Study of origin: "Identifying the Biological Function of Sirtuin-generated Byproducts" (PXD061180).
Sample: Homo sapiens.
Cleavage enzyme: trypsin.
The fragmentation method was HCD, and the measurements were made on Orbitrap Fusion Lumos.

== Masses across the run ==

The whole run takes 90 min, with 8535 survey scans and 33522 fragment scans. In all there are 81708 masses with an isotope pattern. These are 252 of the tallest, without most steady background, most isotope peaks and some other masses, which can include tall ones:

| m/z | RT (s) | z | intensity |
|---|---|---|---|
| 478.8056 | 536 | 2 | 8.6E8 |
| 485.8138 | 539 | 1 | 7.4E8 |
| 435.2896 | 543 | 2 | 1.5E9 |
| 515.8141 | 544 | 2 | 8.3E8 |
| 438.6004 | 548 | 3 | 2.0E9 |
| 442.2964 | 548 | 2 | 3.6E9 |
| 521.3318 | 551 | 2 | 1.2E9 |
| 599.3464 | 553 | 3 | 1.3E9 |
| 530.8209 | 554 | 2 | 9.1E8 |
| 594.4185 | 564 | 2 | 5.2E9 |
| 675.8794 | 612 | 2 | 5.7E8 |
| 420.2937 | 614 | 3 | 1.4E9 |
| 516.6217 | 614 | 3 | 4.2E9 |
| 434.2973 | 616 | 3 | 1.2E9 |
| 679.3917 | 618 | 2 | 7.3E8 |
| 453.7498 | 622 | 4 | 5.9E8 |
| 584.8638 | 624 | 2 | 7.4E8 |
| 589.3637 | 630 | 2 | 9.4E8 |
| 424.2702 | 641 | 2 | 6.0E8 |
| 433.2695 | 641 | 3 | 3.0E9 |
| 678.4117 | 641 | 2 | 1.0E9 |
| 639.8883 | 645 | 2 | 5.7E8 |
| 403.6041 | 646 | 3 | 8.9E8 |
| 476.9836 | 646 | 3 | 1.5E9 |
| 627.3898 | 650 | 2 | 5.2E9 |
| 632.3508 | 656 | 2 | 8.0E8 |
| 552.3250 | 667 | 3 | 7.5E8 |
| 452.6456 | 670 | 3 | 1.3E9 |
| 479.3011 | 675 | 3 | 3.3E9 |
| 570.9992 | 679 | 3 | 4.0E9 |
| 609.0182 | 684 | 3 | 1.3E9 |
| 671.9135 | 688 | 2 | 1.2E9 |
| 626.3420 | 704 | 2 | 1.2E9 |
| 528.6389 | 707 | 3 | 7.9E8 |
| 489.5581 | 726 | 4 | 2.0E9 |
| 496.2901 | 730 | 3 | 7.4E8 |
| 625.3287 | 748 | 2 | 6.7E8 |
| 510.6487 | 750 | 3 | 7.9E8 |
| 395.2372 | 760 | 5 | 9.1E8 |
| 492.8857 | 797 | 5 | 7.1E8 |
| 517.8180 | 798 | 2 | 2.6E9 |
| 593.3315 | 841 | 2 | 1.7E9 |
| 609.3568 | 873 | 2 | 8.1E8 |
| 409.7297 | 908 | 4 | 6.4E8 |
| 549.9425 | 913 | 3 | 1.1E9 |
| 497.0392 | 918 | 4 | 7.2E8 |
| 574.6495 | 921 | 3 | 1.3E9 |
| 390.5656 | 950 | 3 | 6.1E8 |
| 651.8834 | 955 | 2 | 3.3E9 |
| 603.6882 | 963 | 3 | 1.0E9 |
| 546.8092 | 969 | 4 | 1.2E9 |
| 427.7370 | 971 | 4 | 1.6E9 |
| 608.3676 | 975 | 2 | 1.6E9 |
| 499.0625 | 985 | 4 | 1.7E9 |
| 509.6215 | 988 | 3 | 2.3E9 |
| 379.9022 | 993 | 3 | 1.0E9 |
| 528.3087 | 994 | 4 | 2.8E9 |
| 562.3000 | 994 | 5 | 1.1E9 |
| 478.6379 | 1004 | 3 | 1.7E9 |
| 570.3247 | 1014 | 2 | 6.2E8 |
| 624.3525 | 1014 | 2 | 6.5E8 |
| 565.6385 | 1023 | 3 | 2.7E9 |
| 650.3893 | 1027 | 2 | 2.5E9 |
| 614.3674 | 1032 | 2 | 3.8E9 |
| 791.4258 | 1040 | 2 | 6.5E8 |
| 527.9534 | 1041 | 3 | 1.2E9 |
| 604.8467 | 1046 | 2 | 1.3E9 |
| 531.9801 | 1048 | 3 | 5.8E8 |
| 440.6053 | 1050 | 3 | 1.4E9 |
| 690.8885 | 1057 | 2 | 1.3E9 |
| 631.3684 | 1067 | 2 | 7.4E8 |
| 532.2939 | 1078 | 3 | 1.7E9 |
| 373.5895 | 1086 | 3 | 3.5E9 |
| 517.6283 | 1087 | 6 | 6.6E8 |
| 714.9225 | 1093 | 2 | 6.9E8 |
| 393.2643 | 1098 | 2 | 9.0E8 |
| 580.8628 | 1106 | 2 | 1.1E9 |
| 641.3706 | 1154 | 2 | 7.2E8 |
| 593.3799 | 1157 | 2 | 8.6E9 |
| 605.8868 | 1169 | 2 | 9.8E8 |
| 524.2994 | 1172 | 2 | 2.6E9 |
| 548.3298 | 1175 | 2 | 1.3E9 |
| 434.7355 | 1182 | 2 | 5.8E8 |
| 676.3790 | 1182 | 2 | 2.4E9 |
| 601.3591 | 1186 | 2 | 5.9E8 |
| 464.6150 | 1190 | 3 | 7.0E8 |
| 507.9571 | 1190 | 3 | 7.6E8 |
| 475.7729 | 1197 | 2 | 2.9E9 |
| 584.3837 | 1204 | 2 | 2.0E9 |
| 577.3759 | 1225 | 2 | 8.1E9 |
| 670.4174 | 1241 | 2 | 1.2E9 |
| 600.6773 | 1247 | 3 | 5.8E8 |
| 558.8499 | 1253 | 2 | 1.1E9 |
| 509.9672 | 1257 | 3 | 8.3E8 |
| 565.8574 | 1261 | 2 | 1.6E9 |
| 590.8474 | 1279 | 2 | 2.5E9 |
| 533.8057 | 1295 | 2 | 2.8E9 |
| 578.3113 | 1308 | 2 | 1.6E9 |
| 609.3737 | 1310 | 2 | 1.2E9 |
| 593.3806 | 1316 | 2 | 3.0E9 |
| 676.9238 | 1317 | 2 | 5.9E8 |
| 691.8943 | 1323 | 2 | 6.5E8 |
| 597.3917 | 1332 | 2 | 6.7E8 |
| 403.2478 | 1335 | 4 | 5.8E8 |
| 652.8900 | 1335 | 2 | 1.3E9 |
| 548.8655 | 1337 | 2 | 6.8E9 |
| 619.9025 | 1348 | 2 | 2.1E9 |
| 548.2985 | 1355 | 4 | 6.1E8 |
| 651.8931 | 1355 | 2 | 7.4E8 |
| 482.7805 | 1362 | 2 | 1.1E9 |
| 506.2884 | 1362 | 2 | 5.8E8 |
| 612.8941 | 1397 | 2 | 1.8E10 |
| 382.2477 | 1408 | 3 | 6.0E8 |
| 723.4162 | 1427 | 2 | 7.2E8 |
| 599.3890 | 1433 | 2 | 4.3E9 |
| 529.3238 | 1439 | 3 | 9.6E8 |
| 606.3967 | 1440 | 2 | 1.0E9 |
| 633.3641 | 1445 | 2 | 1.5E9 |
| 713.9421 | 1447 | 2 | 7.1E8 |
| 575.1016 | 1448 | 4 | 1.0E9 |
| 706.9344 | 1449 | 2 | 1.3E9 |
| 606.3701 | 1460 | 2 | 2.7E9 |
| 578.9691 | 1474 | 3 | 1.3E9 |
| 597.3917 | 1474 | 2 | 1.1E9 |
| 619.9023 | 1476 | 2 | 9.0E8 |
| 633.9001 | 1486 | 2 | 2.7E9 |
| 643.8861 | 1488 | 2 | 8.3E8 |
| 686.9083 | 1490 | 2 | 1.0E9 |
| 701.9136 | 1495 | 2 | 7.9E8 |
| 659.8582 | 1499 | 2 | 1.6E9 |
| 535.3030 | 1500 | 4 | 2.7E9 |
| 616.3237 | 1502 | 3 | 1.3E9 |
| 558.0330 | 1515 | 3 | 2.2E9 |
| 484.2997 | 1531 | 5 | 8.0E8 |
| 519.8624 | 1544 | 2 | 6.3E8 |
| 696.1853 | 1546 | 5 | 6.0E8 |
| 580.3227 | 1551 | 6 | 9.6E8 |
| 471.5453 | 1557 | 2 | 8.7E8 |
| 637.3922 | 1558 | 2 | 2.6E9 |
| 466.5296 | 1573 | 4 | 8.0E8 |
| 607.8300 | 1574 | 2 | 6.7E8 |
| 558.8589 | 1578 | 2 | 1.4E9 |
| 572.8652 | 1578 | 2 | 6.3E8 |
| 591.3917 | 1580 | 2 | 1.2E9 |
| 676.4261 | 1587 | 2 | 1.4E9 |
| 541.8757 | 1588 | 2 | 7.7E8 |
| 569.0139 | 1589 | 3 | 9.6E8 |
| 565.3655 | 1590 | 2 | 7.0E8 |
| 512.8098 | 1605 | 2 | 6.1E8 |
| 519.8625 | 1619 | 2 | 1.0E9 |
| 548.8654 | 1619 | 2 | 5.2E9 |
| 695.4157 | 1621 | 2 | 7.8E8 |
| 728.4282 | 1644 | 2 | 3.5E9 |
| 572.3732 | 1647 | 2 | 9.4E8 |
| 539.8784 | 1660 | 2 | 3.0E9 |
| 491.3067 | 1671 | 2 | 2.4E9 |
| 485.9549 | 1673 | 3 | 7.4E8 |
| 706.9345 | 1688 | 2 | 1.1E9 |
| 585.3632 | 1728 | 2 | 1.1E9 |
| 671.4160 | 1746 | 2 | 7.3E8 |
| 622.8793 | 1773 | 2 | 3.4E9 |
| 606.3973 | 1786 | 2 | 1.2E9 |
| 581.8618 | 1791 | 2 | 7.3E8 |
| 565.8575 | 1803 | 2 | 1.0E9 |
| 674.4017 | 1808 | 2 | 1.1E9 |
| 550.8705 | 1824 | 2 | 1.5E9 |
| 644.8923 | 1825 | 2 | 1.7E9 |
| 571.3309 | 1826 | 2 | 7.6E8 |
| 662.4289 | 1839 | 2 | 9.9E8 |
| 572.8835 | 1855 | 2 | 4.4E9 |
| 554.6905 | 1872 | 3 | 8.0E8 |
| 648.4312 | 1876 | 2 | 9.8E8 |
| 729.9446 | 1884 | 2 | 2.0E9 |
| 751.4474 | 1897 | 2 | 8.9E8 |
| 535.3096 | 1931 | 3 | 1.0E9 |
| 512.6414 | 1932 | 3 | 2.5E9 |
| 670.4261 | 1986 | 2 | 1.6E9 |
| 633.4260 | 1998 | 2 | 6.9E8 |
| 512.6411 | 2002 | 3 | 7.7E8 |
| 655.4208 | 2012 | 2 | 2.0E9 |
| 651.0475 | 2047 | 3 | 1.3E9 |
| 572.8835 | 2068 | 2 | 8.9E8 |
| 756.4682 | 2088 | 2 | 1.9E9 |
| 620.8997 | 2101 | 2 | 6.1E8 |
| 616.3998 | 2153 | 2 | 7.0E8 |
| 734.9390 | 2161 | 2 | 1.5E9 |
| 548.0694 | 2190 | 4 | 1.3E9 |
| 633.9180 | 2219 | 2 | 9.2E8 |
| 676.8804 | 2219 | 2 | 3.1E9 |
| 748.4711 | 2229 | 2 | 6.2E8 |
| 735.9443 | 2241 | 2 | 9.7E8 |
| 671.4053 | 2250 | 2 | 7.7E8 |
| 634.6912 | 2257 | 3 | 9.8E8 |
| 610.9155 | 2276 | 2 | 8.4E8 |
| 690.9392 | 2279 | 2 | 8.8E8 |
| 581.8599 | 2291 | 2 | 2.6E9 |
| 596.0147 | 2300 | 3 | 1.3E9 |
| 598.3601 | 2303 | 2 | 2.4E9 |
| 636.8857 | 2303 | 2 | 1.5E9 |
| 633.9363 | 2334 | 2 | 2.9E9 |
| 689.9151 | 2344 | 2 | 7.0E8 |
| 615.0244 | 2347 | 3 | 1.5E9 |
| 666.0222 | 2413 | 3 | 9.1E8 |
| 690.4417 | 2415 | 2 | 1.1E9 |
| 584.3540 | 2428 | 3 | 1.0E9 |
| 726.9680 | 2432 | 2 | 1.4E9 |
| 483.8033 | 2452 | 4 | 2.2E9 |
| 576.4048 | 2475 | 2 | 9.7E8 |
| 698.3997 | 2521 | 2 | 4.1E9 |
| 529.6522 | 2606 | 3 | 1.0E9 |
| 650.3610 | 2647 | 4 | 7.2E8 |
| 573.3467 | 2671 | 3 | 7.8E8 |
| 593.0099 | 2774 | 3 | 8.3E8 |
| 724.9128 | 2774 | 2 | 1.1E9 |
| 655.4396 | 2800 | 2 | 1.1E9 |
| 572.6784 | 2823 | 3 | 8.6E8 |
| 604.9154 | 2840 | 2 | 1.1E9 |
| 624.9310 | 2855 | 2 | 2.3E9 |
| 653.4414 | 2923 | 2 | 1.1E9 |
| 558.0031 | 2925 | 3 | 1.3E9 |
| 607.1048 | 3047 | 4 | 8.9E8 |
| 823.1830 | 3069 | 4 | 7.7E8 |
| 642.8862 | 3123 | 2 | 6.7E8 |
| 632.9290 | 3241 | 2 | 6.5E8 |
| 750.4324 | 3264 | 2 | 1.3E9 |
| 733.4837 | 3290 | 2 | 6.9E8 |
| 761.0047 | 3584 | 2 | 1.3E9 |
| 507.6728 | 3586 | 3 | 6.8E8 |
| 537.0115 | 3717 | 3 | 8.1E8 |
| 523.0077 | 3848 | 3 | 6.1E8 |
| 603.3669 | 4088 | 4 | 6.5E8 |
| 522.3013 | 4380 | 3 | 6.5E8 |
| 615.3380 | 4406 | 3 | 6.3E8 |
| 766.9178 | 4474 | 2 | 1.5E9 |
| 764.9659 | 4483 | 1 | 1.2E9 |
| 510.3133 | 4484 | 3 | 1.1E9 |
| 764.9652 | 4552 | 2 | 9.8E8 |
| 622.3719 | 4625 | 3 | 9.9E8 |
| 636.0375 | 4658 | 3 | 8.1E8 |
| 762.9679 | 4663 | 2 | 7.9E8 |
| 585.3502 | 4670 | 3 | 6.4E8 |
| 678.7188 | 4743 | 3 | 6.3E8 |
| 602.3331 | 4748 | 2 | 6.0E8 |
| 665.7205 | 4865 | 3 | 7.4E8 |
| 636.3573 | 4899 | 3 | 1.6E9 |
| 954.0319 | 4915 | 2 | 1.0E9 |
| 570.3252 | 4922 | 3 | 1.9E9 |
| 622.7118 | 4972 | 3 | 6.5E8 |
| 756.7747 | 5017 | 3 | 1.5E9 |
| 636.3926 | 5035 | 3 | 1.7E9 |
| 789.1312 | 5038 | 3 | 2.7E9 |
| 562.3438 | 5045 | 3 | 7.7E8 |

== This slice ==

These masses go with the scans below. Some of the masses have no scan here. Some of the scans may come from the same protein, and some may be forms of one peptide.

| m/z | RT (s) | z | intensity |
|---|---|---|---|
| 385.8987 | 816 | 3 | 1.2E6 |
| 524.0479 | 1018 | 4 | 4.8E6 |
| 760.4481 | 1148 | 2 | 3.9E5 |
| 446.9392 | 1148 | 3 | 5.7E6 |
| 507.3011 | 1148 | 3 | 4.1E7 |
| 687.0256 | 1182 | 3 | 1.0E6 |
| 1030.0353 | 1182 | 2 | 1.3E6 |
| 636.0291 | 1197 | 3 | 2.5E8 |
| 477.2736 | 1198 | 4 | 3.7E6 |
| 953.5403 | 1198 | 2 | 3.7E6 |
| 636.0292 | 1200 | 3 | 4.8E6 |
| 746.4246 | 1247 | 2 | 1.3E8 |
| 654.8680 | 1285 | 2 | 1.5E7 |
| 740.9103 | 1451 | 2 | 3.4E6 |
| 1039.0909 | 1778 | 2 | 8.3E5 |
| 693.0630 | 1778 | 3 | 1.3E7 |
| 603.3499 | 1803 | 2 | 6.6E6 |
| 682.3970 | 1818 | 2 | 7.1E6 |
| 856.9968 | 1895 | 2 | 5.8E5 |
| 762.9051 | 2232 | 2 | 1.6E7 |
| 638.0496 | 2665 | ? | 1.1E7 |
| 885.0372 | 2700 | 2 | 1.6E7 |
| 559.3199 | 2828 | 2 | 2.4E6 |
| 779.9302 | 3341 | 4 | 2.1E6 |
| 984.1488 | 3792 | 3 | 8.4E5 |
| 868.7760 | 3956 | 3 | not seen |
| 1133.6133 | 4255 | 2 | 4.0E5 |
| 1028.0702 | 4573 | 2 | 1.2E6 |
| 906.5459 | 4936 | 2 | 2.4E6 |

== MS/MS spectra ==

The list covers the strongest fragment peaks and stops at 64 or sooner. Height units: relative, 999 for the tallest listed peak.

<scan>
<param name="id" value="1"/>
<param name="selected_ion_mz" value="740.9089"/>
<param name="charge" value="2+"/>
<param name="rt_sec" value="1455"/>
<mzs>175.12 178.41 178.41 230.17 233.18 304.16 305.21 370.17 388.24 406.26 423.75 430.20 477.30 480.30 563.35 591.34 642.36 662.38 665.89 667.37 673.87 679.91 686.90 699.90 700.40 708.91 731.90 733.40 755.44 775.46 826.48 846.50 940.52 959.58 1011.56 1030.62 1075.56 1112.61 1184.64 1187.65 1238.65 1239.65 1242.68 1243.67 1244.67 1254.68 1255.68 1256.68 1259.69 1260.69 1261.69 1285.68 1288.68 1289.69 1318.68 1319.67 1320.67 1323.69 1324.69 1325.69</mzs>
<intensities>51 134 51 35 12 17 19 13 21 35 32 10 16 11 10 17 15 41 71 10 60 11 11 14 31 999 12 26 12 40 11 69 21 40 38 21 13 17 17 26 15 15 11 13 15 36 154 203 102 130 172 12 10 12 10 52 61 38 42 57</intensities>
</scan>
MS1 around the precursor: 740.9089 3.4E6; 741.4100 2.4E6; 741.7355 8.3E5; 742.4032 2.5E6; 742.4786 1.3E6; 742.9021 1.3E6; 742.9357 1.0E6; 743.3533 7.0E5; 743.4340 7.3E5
Ion assignments: 708.91 parent-CH4SO^2, 846.50 b6, 175.12 y1, 662.38 b4, 959.58 b7, 775.46 b5, 1011.56 y10-CH4SO, 406.26 b1, 1030.62 b8, 940.52 y9-CH4SO, 305.21 cleaved tag, 304.16 y2, 591.34 b3, 477.30 b2, 642.36 y6-CH4SO, 1075.56 y10, 1289.69 b10-H2O+i, 731.90 parent-H2O^2, 755.44 y7-CH4SO, 826.48 y8-CH4SO, 563.35 a3, 1288.68 b10-H2O
Sequence: [+304.2071]-TANALALAM[+15.9949]ER (90%)
From: Proteasome subunit beta type-6 (PSMB6, P28072)

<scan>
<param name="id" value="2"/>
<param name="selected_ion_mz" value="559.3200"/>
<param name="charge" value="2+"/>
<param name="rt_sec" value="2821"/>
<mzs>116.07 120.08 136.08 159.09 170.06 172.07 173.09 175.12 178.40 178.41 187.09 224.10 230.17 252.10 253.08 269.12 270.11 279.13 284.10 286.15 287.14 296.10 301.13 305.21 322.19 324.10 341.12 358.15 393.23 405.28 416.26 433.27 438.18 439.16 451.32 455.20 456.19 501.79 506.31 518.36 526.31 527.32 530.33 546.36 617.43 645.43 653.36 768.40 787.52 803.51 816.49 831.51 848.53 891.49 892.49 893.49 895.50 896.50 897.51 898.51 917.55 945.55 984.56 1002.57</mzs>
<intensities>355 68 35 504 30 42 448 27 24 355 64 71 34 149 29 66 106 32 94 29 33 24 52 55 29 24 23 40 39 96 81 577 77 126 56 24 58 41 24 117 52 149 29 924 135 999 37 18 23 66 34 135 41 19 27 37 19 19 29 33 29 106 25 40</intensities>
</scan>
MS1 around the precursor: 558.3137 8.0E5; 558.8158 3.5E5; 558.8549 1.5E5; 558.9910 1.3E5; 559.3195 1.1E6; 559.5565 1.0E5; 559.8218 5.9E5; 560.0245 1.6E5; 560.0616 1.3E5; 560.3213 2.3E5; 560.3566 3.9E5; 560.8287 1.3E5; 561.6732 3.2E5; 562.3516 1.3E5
Ion assignments: 645.43 b3, 546.36 b2, 433.27 b1, 159.09 immonium W, 173.09 y2, 116.07 y1, 831.51 b4, 617.43 a3, 518.36 a2, 945.55 b5, 270.11 y3-NH3, 405.28 a1, 269.12 y3-H2O, 803.51 a4, 456.19 y4-NH3, 305.21 cleaved tag, 301.13 WN internal, 172.07 NG internal, 1002.57 b6, 358.15 WNG internal, 287.14 y3, 286.15 VW internal, 917.55 a5, 984.56 b6-H2O, 455.20 y4-H2O
Sequence: [+304.2071]-QIVWNGP (99%)
From: Phosphoglycerate kinase 1 (PGK1, P00558)

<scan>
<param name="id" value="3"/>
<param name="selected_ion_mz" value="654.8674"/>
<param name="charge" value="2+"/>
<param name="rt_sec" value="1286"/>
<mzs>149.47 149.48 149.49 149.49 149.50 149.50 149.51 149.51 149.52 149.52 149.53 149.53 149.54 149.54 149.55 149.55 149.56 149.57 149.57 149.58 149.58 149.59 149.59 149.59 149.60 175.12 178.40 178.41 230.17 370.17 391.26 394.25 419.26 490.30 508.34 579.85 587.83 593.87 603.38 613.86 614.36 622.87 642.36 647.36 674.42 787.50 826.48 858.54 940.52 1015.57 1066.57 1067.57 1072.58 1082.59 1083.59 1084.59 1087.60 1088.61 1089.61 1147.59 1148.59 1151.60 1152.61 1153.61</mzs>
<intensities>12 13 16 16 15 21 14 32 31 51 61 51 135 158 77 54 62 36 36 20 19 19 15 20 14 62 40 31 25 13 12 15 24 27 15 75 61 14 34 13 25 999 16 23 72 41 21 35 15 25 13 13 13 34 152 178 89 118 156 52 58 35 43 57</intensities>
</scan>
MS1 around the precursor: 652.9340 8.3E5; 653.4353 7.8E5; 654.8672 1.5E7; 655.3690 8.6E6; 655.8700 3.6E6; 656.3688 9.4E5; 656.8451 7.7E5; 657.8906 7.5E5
Compared with scan 1, the neutral mass is about 172.08 Da lighter. Shared peaks include scan 1's y1. Shifted by that mass: scan 1's b3 to 419.26 (b1 here), b4 to 490.30 (b2 here), b5 to 603.38 (b3 here), b6 to 674.42 (b4 here), b7 to 787.50 (b5 here).
Ion assignments: 622.87 parent-CH4SO^2, 674.42 b4, 175.12 y1, 787.50 b5, 858.54 b6, 603.38 b3, 490.30 b2, 419.26 b1, 826.48 y8-CH4SO, 642.36 y6-CH4SO, 391.26 a1
Sequence: [+304.2071]-NALALAM[+15.9949]ER (90%)
From: Proteasome subunit beta type-6 (PSMB6, P28072)

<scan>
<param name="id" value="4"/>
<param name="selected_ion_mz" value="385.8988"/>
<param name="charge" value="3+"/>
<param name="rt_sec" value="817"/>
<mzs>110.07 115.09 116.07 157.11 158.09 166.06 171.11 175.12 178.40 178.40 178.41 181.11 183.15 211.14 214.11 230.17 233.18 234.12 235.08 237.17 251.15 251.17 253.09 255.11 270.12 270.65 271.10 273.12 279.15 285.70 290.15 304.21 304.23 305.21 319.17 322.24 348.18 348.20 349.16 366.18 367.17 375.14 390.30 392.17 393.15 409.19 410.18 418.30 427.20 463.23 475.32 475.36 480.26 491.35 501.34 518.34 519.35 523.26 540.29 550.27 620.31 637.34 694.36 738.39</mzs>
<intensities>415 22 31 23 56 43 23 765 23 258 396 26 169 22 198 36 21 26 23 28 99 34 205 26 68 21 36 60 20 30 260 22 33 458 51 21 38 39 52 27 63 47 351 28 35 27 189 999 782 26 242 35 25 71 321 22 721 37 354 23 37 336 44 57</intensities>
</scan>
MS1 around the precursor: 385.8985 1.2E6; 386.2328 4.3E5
Ion assignments: 418.30 b1, 427.20 y3, 175.12 y1, 519.35 b2, 305.21 cleaved tag, 110.07 immonium H, 540.29 y4, 390.30 a1, 637.34 y5, 501.34 b2-H2O, 290.15 y2, 253.09 HD internal, 214.11 y3^2, 410.18 y3-NH3, 183.15 PI-CO internal, 251.15 IH internal, 491.35 a2, 273.12 y2-NH3, 738.39 y6, 158.09 y1-NH3, 319.17 y5^2, 348.20 PIH internal, 620.31 y5-NH3, 523.26 y4-NH3, 366.18 IHD internal, 409.19 y3-H2O, 463.23 PIHD internal, 157.11 y1-H2O, 211.14 PI internal, 270.65 y4^2
Sequence: [+304.2071]-LTPIHDR (99%)
From: Proteasome subunit beta type-6 (PSMB6, P28072)

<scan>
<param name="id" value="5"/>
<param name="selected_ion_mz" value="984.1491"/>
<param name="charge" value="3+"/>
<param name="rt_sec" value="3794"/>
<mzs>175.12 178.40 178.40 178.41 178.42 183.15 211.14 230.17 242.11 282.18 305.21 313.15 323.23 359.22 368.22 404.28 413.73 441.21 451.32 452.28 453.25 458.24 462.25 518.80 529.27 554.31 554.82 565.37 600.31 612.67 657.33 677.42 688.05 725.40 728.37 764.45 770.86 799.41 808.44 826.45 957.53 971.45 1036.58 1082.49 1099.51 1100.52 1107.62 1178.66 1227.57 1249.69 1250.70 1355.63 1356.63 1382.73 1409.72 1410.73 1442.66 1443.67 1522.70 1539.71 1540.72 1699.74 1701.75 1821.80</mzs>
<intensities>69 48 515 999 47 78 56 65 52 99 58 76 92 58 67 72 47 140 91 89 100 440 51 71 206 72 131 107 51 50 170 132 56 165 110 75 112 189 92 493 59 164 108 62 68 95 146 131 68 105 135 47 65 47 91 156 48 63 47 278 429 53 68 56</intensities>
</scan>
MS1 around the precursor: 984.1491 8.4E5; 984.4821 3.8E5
Ion assignments: 826.45 b4, 458.24 y4, 1540.72 y17+i, 1539.71 y17, 529.27 y5, 799.41 y9, 657.33 y7, 725.40 b3, 971.45 y11, 1410.73 b10+i, 1107.62 b7, 441.21 y4-NH3, 1250.70 b9+i, 1178.66 b8, 728.37 y8, 1036.58 b6, 565.37 b2, 1249.69 b9, 282.18 PLA internal, 1100.52 y12+i, 808.44 b4-H2O, 1409.72 b10, 452.28 b1, 183.15 PL-CO internal, 313.15 PSGA internal, 175.12 y1, 1099.51 y12, 1227.57 y13, 1356.63 y15+i, 1443.67 y16+i, 1082.49 y12-NH3, 305.21 cleaved tag, 211.14 PL internal, 1699.74 y18, 242.11 PSG internal, 600.31 y6, 1442.66 y16, 1522.70 y17-NH3, 1355.63 y15
Sequence: [+304.2071]-FLC[+57.0215]TPLAAAC[+57.0215]PSGAQQGDAAGAAPGER at M+2 (99%)
From: Neuronal pentraxin receptor (NPTXR, O95502)

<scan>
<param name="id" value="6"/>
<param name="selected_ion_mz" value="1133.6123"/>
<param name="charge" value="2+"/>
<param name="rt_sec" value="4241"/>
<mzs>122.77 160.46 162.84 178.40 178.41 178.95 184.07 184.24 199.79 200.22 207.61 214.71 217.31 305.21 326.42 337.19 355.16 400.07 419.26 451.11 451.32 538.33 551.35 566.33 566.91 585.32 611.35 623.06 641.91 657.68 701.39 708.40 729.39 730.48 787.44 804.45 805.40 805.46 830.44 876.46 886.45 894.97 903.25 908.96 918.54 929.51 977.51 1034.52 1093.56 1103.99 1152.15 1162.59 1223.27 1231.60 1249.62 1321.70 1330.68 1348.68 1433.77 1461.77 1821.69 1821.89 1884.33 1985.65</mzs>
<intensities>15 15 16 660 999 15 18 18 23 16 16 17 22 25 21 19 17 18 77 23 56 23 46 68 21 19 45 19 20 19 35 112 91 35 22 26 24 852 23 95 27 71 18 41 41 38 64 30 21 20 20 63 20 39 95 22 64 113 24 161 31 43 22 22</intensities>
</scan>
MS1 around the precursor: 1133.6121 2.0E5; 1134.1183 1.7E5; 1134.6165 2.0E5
Ion assignments: 805.46 y4, 1461.77 b10, 1348.68 b9, 708.40 y3, 876.46 b4, 1249.62 b8, 729.39 b3, 419.26 b1, 566.33 b2, 1330.68 b9-H2O, 977.51 b5, 1162.59 b7, 451.32 y1, 611.35 y2, 918.54 y5, 1231.60 b8-H2O, 701.39 a3, 1034.52 b6, 305.21 cleaved tag, 1433.77 a10, 538.33 a2, 787.44 y4-H2O
Sequence: [+304.2071]-NFYFTGQSVIPPC[+57.0215]K[+304.2071] (99%)
From: Lysocardiolipin acyltransferase 1 (LCLAT1, Q6UWP7)

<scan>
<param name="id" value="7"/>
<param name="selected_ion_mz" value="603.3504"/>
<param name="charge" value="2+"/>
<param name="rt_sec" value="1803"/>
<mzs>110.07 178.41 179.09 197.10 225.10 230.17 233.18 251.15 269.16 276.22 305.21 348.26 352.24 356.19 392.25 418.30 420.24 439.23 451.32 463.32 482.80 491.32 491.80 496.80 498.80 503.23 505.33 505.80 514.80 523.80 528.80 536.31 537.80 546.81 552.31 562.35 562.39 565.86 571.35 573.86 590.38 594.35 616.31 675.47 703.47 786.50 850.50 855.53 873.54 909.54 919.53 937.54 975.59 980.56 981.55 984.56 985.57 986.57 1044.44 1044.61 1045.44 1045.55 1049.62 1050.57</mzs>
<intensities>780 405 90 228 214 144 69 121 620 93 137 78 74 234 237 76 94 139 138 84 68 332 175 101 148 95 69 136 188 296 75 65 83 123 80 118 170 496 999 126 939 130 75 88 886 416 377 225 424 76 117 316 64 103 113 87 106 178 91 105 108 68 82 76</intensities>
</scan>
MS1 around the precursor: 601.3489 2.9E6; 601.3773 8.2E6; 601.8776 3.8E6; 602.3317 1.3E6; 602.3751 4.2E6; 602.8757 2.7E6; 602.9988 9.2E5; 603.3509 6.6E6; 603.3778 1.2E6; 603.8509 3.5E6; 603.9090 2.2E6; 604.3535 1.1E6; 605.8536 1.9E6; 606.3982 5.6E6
Ion assignments: 571.35 parent-CH4SO^2, 590.38 b3, 703.47 b4, 110.07 immonium H, 269.16 y2, 873.54 b6-CH4SO, 786.50 b5-CH4SO, 850.50 b5, 491.32 b2, 937.54 b6, 392.25 b1, 356.19 y3, 197.10 SH-CO internal, 225.10 SH internal, 562.39 a3, 439.23 y4-CH4SO, 305.21 cleaved tag, 594.35 parent-H2O^2, 251.15 y2-H2O, 919.53 b6-H2O, 503.23 y4, 675.47 a4, 463.32 a2, 537.80 b7^2, 552.31 y5-CH4SO, 909.54 a6, 616.31 y5, 528.80 b7-H2O^2
Sequence: [+304.2071]-SVVLM[+15.9949]SHL (99%)
From: Phosphoglycerate kinase 1 (PGK1, P00558)

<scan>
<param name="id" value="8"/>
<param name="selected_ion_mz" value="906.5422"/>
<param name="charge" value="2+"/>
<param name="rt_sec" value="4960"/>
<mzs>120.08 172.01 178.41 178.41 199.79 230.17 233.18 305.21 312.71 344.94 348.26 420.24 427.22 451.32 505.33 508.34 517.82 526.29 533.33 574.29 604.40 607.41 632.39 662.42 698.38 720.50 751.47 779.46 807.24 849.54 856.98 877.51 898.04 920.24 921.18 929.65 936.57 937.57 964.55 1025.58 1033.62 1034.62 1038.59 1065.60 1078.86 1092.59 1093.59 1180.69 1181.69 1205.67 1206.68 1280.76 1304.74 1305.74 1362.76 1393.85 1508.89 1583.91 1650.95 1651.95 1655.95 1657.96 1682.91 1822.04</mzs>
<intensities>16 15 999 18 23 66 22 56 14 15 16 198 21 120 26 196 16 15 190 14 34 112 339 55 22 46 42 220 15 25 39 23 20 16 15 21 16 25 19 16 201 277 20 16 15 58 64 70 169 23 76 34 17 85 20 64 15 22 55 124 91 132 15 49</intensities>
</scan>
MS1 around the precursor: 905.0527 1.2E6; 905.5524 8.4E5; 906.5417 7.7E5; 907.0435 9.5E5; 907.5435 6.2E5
Ion assignments: 632.39 b3, 779.46 b4, 1033.62 y7, 420.24 b1, 508.34 y2, 533.33 b2, 451.32 y1, 607.41 y3, 1180.69 y8, 1093.59 b7+i, 1092.59 b7, 305.21 cleaved tag, 720.50 y4, 751.47 a4, 604.40 a3, 505.33 a2, 849.54 y5, 1205.67 b8, 427.22 PSEI internal, 1304.74 b9, 936.57 y6, 120.08 immonium F, 526.29 PSEIV internal
Sequence: [+304.2071]-DLVFPSEIVGK[+304.2071] (99%)
From: Small ribosomal subunit protein eS7 (RPS7, P62081)

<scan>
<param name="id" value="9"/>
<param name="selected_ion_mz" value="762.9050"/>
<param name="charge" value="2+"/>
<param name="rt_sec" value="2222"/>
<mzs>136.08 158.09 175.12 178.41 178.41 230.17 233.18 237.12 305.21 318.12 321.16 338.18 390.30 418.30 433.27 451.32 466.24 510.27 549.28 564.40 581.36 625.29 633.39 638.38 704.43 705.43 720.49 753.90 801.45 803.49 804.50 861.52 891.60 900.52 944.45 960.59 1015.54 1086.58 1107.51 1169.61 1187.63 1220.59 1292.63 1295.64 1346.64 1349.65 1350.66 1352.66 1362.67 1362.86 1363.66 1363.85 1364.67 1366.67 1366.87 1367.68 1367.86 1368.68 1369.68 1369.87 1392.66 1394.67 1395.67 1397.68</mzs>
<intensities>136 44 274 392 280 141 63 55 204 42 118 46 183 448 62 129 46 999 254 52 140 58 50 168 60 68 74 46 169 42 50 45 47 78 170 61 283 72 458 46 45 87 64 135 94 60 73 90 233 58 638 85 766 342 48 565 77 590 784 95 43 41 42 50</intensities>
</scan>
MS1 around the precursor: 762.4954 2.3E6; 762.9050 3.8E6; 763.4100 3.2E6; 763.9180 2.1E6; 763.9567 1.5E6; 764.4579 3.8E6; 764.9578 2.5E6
Ion assignments: 510.27 y4, 1107.51 y9, 418.30 b1, 1015.54 b6, 175.12 y1, 305.21 cleaved tag, 390.30 a1, 944.45 y8, 801.45 b4, 638.38 b3, 581.36 b2, 136.08 immonium Y, 321.16 y2-NH3, 900.52 b5, 1086.58 b7, 625.29 y5, 753.90 parent-H2O^2, 1169.61 b8-H2O, 338.18 y2, 1187.63 b8, 158.09 y1-NH3
Sequence: [+304.2071]-IYGYVDATYR (99%)
From: Proteasome subunit beta type-6 (PSMB6, P28072)

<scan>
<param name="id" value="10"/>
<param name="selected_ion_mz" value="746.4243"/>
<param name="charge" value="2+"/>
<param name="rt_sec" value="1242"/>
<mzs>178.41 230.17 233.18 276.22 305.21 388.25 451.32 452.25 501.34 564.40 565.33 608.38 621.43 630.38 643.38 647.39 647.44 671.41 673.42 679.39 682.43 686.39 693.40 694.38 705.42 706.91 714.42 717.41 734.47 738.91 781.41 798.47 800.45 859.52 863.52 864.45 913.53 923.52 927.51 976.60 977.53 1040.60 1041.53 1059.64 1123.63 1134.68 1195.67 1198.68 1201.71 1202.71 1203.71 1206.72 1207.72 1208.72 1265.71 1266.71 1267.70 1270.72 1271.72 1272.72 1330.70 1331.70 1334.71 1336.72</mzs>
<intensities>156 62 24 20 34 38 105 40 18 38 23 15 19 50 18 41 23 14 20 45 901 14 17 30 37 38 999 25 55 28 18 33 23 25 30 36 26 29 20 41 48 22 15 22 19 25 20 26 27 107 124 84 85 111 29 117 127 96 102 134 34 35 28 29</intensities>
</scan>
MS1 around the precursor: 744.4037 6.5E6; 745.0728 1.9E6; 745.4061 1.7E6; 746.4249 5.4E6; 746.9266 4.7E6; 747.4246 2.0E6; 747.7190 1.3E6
Ion assignments: 714.42 parent-CH4SO^2, 451.32 y1, 630.38 b3-CH4SO, 977.53 b6-CH4SO, 452.25 b1, 564.40 y2, 864.45 b5-CH4SO, 305.21 cleaved tag, 798.47 y4, 694.38 b3, 565.33 b2, 1040.60 y6, 927.51 y5, 501.34 b2-CH4SO, 1041.53 b6
Sequence: [+304.2071]-M[+15.9949]LEAM[+31.9898]IK[+304.2071] (40%)
From: MICAL-like protein 1 (MICALL1, Q8N3F8), if the peptide is right

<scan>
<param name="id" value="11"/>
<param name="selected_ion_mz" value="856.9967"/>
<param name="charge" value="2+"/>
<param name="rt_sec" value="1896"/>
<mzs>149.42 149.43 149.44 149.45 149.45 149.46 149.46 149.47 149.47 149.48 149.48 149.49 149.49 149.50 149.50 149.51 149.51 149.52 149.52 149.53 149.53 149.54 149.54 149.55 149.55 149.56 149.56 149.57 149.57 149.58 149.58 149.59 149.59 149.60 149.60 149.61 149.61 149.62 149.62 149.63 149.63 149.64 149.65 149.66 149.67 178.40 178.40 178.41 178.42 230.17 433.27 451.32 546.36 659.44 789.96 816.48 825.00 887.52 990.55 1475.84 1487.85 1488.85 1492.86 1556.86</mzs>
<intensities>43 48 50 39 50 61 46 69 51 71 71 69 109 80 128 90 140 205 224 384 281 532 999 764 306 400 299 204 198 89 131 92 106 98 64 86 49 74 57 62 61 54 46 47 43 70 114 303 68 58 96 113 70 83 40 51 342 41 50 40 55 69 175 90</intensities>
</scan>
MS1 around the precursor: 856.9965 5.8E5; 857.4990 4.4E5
Ion assignments: 825.00 parent-CH4SO^2, 451.32 y1, 433.27 b1, 659.44 b3, 546.36 b2, 990.55 y6-CH4SO, 887.52 b5
Sequence: [+304.2071]-QLINNM[+15.9949]LDK[+304.2071] (50%)
From: Phosphoglycerate kinase 1 (PGK1, P00558), if the peptide is right

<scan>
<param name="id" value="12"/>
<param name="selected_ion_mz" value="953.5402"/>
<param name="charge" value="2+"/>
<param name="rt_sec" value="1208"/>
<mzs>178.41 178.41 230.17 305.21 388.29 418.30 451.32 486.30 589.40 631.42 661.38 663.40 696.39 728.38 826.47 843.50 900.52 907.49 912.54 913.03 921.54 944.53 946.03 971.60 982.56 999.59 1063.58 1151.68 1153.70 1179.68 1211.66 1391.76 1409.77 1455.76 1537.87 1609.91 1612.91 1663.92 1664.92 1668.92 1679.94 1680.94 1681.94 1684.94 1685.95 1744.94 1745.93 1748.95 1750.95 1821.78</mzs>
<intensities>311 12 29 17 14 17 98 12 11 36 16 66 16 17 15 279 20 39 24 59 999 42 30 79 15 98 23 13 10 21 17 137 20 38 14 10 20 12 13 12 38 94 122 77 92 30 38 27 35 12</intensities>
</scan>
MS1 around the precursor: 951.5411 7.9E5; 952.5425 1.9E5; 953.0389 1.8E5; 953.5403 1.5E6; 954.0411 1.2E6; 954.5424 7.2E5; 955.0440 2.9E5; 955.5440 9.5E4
Ion assignments: 921.54 parent-CH4SO^2, 843.50 b5, 1391.76 b11-CH4SO, 451.32 y1, 999.59 b7, 971.60 a7, 663.40 y3, 944.53 parent-H2O^2, 907.49 y5, 1455.76 b11, 631.42 b3, 1063.58 y7, 1179.68 b9-CH4SO, 900.52 b6, 305.21 cleaved tag, 418.30 b1, 728.38 b11^2, 1211.66 y9-CH4SO, 826.47 b5-NH3, 982.56 b7-NH3
Sequence: [+304.2071]-LGRPDGVPM[+15.9949]PDK[+304.2071] (98%)
From: Phosphoglycerate kinase 1 (PGK1, P00558) (or a close relative)

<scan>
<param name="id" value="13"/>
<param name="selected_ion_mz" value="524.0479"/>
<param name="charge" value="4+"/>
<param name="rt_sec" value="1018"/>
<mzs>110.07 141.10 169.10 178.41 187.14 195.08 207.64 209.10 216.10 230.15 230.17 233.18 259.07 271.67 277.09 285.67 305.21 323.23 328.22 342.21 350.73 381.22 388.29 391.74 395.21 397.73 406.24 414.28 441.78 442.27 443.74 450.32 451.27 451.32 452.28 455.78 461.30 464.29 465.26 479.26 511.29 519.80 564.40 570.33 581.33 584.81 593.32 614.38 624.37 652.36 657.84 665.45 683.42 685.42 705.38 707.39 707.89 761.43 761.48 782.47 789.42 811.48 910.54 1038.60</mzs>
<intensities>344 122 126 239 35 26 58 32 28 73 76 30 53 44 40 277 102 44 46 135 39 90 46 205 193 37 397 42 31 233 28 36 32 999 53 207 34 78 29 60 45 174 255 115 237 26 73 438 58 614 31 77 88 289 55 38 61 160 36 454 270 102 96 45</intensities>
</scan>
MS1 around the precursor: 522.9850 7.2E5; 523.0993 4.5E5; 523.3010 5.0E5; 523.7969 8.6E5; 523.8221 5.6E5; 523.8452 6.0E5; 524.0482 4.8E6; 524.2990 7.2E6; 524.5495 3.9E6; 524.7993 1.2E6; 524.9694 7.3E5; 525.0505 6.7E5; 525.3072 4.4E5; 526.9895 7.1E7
Ion assignments: 451.32 y1, 406.24 b4^2, 110.07 immonium H, 285.67 b2^2, 564.40 y2, 442.27 b1, 455.78 b5^2, 519.80 b6^2, 342.21 b3^2, 570.33 b2, 305.21 cleaved tag, 811.48 b4, 910.54 b5, 683.42 b3, 665.45 y3, 593.32 b7^2, 259.07 M[+15.9949]E-H2O internal, 511.29 b6-NH3^2, 1038.60 b6, 414.28 a1, 277.09 M[+15.9949]E internal, 397.73 b4-NH3^2, 761.48 y4-H2O, 657.84 b8^2, 216.10 NT internal, 584.81 b7-NH3^2
Sequence: [+304.2071]-HQLQVQM[+15.9949]ENTLK[+304.2071] (99%)
From: Early endosome antigen 1 (EEA1, Q15075)

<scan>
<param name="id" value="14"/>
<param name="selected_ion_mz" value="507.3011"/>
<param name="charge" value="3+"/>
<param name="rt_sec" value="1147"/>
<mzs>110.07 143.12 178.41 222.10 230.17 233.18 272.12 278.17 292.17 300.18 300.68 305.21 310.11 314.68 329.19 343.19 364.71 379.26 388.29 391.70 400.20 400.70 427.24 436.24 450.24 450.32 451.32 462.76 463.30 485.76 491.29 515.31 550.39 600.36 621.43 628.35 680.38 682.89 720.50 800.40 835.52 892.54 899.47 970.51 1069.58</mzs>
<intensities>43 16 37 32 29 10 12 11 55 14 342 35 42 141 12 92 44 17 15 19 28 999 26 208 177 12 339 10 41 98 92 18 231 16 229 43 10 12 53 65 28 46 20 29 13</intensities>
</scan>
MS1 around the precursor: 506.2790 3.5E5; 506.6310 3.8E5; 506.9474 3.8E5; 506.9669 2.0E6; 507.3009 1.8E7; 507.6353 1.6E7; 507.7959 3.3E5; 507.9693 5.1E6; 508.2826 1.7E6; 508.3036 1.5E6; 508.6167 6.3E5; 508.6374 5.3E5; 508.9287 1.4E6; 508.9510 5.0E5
Ion assignments: 400.70 b4^2, 451.32 y1, 550.39 y2, 621.43 y3, 450.24 b5^2, 314.68 b2^2, 485.76 b6^2, 343.19 b3^2, 491.29 b1, 800.40 b4, 720.50 y4, 892.54 y6, 628.35 b2, 110.07 immonium H, 310.11 HGD internal, 463.30 a1, 305.21 cleaved tag, 970.51 b6, 835.52 y5, 899.47 b5, 391.70 b4-H2O^2, 515.31 y7^2, 600.36 a2, 1069.58 b7, 272.12 GDV internal
Sequence: [+304.2071]-WHGDVAVK[+304.2071] (99%)
From: Serine/threonine-protein kinase A-Raf (ARAF, P10398) (or a close relative)

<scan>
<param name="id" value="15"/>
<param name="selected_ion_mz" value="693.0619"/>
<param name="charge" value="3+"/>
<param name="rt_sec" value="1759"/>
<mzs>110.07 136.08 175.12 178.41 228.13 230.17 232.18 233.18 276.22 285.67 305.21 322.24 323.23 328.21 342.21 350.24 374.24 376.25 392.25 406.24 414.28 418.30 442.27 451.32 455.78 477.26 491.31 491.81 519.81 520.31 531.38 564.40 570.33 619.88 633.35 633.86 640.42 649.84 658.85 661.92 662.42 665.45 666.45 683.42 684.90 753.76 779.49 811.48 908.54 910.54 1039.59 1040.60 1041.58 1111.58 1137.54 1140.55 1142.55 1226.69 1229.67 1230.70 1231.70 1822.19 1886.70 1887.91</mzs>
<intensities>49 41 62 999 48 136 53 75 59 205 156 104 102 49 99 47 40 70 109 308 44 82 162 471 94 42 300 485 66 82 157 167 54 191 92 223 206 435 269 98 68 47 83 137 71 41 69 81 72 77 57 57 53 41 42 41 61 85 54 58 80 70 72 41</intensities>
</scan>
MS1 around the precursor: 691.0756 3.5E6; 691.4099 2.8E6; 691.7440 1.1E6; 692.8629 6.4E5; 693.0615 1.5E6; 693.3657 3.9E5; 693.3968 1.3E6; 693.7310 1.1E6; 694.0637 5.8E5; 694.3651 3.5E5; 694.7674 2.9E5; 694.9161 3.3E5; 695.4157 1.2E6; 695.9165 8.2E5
Relative to scan 13, the neutral mass is about 16.00 Da lighter. Shared peaks include that scan's b4, b4^2, b5, b5^2, b6^2, y1, y2 and y3. Moved by the same mass, divided by the ion's charge: scan 13's b8^2 to 649.84.
Ion assignments: 451.32 y1, 649.84 b8^2, 406.24 b4^2, 633.86 y8^2, 285.67 b2^2, 564.40 y2, 442.27 b1, 305.21 cleaved tag, 683.42 b3, 342.21 b3^2, 455.78 b5^2, 520.31 b6^2+i, 811.48 b4, 910.54 b5, 908.54 y5, 779.49 y4, 519.81 b6^2, 1040.60 y6+i, 1039.59 y6, 570.33 b2, 110.07 immonium H, 665.45 y3, 414.28 a1
Sequence: [+304.2071]-HQLQVQMENTLK[+304.2071] (99%)
From: Early endosome antigen 1 (EEA1, Q15075)

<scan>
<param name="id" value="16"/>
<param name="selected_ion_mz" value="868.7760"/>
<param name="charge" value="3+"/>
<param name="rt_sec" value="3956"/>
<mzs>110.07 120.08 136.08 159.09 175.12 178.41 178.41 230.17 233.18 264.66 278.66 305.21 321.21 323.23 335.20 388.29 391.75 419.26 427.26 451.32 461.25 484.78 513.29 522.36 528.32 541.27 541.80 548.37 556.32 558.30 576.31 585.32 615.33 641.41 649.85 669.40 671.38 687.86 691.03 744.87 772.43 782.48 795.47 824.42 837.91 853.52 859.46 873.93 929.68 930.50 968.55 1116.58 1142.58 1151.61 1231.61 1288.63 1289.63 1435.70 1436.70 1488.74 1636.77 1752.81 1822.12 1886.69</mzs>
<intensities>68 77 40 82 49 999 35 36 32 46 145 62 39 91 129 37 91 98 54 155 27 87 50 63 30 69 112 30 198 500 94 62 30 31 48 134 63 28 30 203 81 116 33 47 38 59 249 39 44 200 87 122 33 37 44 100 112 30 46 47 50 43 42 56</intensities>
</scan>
Ion assignments: 558.30 y5, 859.46 y8, 744.87 b12^2, 930.50 y9, 556.32 b2, 278.66 b2^2, 669.40 b3, 335.20 b3^2, 1116.58 y10, 782.48 b4, 1289.63 y12+i, 541.80 b8^2, 1288.63 y12, 419.26 b1, 576.31 b9-H2O^2, 391.75 b4^2, 484.78 b6^2, 968.55 b6, 159.09 immonium W, 772.43 y7, 120.08 immonium F, 541.27 y5-NH3, 110.07 immonium H, 671.38 y6, 305.21 cleaved tag, 585.32 b9^2, 853.52 b5, 427.26 b5^2, 513.29 b7^2, 1636.77 y16, 175.12 y1, 649.85 b10-H2O^2, 1488.74 b12, 1436.70 y13+i, 1231.61 y11, 837.91 b13^2, 1151.61 b9-H2O, 641.41 a3, 1435.70 y13, 528.32 a2, 461.25 y4
Sequence: [+304.2071]-NHLLADGGSFGDWASTIPGQTR (99%)
From: Rho GTPase-activating protein 10 (ARHGAP10, A1A4S6)

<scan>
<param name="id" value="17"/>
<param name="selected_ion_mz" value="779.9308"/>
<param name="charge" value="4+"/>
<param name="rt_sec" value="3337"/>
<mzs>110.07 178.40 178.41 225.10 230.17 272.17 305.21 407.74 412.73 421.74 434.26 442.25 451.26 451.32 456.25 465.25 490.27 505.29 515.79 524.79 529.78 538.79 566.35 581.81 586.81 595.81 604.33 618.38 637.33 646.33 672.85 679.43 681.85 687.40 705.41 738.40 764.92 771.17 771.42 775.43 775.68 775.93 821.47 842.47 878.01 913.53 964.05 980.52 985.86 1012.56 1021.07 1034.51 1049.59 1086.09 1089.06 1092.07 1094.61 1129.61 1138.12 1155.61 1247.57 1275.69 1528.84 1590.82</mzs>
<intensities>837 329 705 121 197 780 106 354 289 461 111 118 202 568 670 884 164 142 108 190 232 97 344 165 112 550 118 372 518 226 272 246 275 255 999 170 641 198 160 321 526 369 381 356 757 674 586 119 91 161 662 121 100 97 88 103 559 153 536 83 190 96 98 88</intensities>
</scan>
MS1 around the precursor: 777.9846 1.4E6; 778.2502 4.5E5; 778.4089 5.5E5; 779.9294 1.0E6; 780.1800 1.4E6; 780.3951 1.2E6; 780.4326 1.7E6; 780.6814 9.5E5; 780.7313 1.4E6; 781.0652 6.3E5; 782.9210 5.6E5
Ion assignments: 705.41 b4, 465.25 b6^2, 110.07 immonium H, 878.01 y13^2, 913.53 y14^2, 456.25 b6-H2O^2, 1021.07 y16^2, 764.92 y11^2, 964.05 y15^2, 451.32 y1, 1094.61 y17^2, 595.81 b8^2, 1138.12 y18^2, 775.68 parent-NH3^4, 637.33 b9-H2O^2, 421.74 b5^2, 821.47 y12^2, 618.38 b3, 775.93 parent-NH3^4+i, 842.47 b5, 566.35 y2, 775.43 parent-H2O^4, 412.73 b5-H2O^2, 681.85 b10^2, 672.85 b10-H2O^2, 687.40 b4-H2O, 679.43 y3, 529.78 b7-H2O^2, 646.33 b9^2, 738.40 b11^2, 1012.56 y16-NH3^2, 1129.61 y18-NH3^2, 505.29 b2, 225.10 SH internal, 586.81 b8-H2O^2, 434.26 b1, 305.21 cleaved tag, 1049.59 y7, 1528.84 y11, 1086.09 y17-NH3^2, 538.79 b7^2, 1275.69 y9, 1155.61 b19^2
Sequence: [+304.2071]-EALSHSFNTAIIPRPEGNAQLDK[+304.2071] (99%)
From: Rho GTPase-activating protein 10 (ARHGAP10, A1A4S6)

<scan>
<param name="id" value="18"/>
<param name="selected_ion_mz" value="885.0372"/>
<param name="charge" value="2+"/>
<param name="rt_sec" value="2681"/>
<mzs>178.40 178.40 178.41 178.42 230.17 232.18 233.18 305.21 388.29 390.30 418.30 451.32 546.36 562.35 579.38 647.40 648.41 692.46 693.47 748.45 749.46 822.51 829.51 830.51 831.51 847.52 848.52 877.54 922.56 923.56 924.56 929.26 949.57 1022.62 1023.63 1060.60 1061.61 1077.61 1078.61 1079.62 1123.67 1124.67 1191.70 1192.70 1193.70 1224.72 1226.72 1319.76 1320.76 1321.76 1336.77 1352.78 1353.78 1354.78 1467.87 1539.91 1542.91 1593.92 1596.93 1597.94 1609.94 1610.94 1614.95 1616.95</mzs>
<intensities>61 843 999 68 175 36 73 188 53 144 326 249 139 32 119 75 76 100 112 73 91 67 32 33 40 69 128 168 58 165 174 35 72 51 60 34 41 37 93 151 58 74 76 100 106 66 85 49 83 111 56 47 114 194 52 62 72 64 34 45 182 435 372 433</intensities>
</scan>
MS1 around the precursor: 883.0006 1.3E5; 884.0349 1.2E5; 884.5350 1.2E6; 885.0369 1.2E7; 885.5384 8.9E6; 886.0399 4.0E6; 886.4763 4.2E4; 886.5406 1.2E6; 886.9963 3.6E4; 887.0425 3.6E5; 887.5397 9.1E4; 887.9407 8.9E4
Ion assignments: 418.30 b1, 451.32 y1, 305.21 cleaved tag, 390.30 a1, 546.36 b2, 579.38 y2, 692.46 y3, 647.40 b3, 748.45 b4, 847.52 b5, 922.56 y5, 1077.61 b7, 830.51 b5-H2O+i, 829.51 b5-H2O, 562.35 y2-NH3
Sequence: [+304.2071]-IQTTVTELQK[+304.2071] (99%)
From: Early endosome antigen 1 (EEA1, Q15075)

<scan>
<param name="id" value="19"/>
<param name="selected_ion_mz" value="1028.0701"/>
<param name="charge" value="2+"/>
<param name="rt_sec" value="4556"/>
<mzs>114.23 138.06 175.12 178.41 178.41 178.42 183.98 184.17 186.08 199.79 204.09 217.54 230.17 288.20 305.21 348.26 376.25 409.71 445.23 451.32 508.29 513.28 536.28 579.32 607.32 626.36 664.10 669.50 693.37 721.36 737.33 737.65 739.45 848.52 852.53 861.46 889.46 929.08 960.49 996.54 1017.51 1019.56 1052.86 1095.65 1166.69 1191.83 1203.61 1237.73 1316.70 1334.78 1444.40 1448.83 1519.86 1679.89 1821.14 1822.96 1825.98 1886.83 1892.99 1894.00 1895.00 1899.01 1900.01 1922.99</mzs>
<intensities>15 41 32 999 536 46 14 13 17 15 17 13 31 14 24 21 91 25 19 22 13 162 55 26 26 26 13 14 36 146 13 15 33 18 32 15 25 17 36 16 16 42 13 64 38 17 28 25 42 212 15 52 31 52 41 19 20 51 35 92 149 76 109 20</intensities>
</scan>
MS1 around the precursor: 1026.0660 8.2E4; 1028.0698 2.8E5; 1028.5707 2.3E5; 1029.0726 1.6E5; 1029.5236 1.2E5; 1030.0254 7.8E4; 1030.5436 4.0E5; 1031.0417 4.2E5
Ion assignments: 1334.78 y13, 513.28 y4, 721.36 b4, 376.25 b1, 1095.65 y10, 536.28 b2, 1448.83 y14, 1679.89 y16, 1019.56 parent-NH3^2, 1316.70 b11, 1166.69 y11, 693.37 a4, 960.49 b7, 739.45 y6, 852.53 y7, 175.12 y1, 1519.86 y15, 1203.61 b10, 579.32 a3, 626.36 y5, 607.32 b3, 1237.73 y12, 889.46 b6, 305.21 cleaved tag, 348.26 a1, 1017.51 b8, 861.46 a6, 288.20 y2, 508.29 a2
Sequence: [+304.2071]-AC[+57.0215]ANPAAGSVILLE[-18.0106]NLR (85%)
From: Phosphoglycerate kinase 1 (PGK1, P00558)

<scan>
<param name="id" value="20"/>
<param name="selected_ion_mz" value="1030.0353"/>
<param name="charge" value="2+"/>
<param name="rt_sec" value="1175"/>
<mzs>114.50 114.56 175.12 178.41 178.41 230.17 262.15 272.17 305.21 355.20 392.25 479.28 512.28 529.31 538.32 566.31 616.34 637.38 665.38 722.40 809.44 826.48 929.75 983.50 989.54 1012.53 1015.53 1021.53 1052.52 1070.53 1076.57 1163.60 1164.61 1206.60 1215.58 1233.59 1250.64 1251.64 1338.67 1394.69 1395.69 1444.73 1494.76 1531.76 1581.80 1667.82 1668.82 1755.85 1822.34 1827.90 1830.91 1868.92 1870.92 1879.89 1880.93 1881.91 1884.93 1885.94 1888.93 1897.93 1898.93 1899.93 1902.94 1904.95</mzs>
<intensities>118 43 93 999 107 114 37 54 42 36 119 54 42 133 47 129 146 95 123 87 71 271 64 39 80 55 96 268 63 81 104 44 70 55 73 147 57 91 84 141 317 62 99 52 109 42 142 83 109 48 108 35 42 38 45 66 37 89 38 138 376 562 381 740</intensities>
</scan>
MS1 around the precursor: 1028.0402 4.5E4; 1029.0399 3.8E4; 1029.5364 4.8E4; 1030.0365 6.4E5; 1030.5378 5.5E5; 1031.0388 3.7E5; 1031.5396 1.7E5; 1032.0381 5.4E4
Ion assignments: 826.48 y8, 1021.53 parent-NH3^2, 1233.59 b10, 616.34 y6, 1394.69 y14, 529.31 y5, 566.31 b3, 665.38 b4, 392.25 b1, 1076.57 y10, 637.38 a4, 175.12 y1, 722.40 b5, 1070.53 b9, 989.54 y9, 1215.58 b10-H2O, 809.44 b6, 1052.52 b9-H2O, 1250.64 y12, 479.28 b2, 538.32 a3, 1163.60 y11, 305.21 cleaved tag, 512.28 y5-NH3, 1667.82 y17, 983.50 b8, 262.15 y2, 355.20 SPAV internal
Sequence: [+304.2071]-SSSVGSSSSYPISPAVSR (99%)
From: Plectin (PLEC, Q15149)

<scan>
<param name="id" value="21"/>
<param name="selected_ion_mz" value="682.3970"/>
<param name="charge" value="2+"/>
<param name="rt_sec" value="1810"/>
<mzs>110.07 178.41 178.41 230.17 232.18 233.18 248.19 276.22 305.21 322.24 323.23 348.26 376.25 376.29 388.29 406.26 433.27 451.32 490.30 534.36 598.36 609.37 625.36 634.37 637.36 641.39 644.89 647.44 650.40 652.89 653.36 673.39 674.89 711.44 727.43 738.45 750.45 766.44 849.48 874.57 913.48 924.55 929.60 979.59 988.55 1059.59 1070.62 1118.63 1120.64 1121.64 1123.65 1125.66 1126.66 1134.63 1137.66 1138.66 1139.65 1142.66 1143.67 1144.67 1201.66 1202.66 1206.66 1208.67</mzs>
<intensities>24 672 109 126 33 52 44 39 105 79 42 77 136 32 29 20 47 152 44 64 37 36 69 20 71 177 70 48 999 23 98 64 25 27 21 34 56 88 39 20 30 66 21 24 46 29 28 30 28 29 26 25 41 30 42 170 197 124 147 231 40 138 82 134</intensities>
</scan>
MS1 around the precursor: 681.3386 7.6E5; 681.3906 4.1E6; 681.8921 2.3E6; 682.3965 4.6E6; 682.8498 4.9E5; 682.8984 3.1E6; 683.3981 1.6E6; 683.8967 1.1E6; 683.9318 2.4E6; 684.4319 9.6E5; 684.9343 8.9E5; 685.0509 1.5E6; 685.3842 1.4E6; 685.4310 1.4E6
Ion assignments: 451.32 y1, 376.25 b1, 305.21 cleaved tag, 348.26 a1, 637.36 b4, 673.39 parent-H2O^2, 750.45 b5, 433.27 b2, 988.55 y6, 490.30 b3, 609.37 a4, 913.48 b6, 727.43 y3
Sequence: [+304.2071]-AGGFLM[+31.9898]K[+304.2071] (40%)
From: Phosphoglycerate kinase 1 (PGK1, P00558), if the peptide is right

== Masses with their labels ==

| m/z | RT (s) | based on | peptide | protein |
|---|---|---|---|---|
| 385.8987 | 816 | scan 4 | [+304.2071]-LTPIHDR | PSMB6 |
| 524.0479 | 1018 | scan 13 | [+304.2071]-HQLQVQM[+15.9949]ENTLK[+304.2071] | EEA1 |
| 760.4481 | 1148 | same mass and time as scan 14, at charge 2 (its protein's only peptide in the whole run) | [+304.2071]-WHGDVAVK[+304.2071] | ARAF (or a close relative) (rests on one peptide) |
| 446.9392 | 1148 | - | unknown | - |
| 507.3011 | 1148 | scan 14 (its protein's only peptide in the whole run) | [+304.2071]-WHGDVAVK[+304.2071] | ARAF (or a close relative) (rests on one peptide) |
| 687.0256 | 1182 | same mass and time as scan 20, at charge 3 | [+304.2071]-SSSVGSSSSYPISPAVSR | PLEC |
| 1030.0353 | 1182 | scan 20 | [+304.2071]-SSSVGSSSSYPISPAVSR | PLEC |
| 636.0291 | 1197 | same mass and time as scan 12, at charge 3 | [+304.2071]-LGRPDGVPM[+15.9949]PDK[+304.2071] | PGK1 (or a close relative) |
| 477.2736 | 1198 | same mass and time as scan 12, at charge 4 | [+304.2071]-LGRPDGVPM[+15.9949]PDK[+304.2071] | PGK1 (or a close relative) |
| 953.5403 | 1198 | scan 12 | [+304.2071]-LGRPDGVPM[+15.9949]PDK[+304.2071] | PGK1 (or a close relative) |
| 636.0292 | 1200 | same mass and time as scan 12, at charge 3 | [+304.2071]-LGRPDGVPM[+15.9949]PDK[+304.2071] | PGK1 (or a close relative) |
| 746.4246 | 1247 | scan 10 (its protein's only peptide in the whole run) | [+304.2071]-M[+15.9949]LEAM[+31.9898]IK[+304.2071] (only a guess) | MICALL1, if the peptide is right (rests on one peptide) |
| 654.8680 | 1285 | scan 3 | [+304.2071]-NALALAM[+15.9949]ER | PSMB6 |
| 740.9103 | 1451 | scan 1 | [+304.2071]-TANALALAM[+15.9949]ER | PSMB6 |
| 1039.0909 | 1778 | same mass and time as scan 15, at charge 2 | [+304.2071]-HQLQVQMENTLK[+304.2071] | EEA1 |
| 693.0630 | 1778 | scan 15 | [+304.2071]-HQLQVQMENTLK[+304.2071] | EEA1 |
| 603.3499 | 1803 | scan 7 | [+304.2071]-SVVLM[+15.9949]SHL | PGK1 |
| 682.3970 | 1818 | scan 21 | [+304.2071]-AGGFLM[+31.9898]K[+304.2071] (only a guess) | PGK1, if the peptide is right |
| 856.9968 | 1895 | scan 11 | [+304.2071]-QLINNM[+15.9949]LDK[+304.2071] (only a guess) | PGK1, if the peptide is right |
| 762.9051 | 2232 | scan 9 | [+304.2071]-IYGYVDATYR | PSMB6 |
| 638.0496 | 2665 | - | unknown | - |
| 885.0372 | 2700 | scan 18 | [+304.2071]-IQTTVTELQK[+304.2071] | EEA1 |
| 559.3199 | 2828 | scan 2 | [+304.2071]-QIVWNGP | PGK1 |
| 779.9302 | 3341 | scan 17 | [+304.2071]-EALSHSFNTAIIPRPEGNAQLDK[+304.2071] | ARHGAP10 |
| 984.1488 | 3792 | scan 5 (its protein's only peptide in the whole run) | [+304.2071]-FLC[+57.0215]TPLAAAC[+57.0215]PSGAQQGDAAGAAPGER at M+2 | NPTXR (rests on one peptide) |
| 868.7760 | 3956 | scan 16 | [+304.2071]-NHLLADGGSFGDWASTIPGQTR | ARHGAP10 |
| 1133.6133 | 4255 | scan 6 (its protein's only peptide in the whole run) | [+304.2071]-NFYFTGQSVIPPC[+57.0215]K[+304.2071] | LCLAT1 (rests on one peptide) |
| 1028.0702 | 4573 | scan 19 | [+304.2071]-AC[+57.0215]ANPAAGSVILLE[-18.0106]NLR | PGK1 |
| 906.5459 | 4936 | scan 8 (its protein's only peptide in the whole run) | [+304.2071]-DLVFPSEIVGK[+304.2071] | RPS7 (rests on one peptide) |

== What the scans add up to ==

- Scans 1, 3, 4 and 9: 4 peptides of Proteasome subunit beta type-6 (PSMB6, P28072). These scans cover residues 68-74, 169-178 and 190-200 of its 239 residues.
- Scans 2, 7, 12 and 19: 4 peptides of Phosphoglycerate kinase 1 (PGK1, P00558). These scans cover residues 57-75, 107-123 and 333-339 of its 417 residues. 1 of the peptides could also come from a close relative. Scans 11 and 21 may belong here too.
- Scans 13, 15 and 18: 2 peptides of Early endosome antigen 1 (EEA1, Q15075). These scans cover residues 834-843 and 899-910 of its 1411 residues.
- Scans 16 and 17: 2 peptides of Rho GTPase-activating protein 10 (ARHGAP10, A1A4S6). These scans cover residues 371-393 and 660-681 of its 786 residues.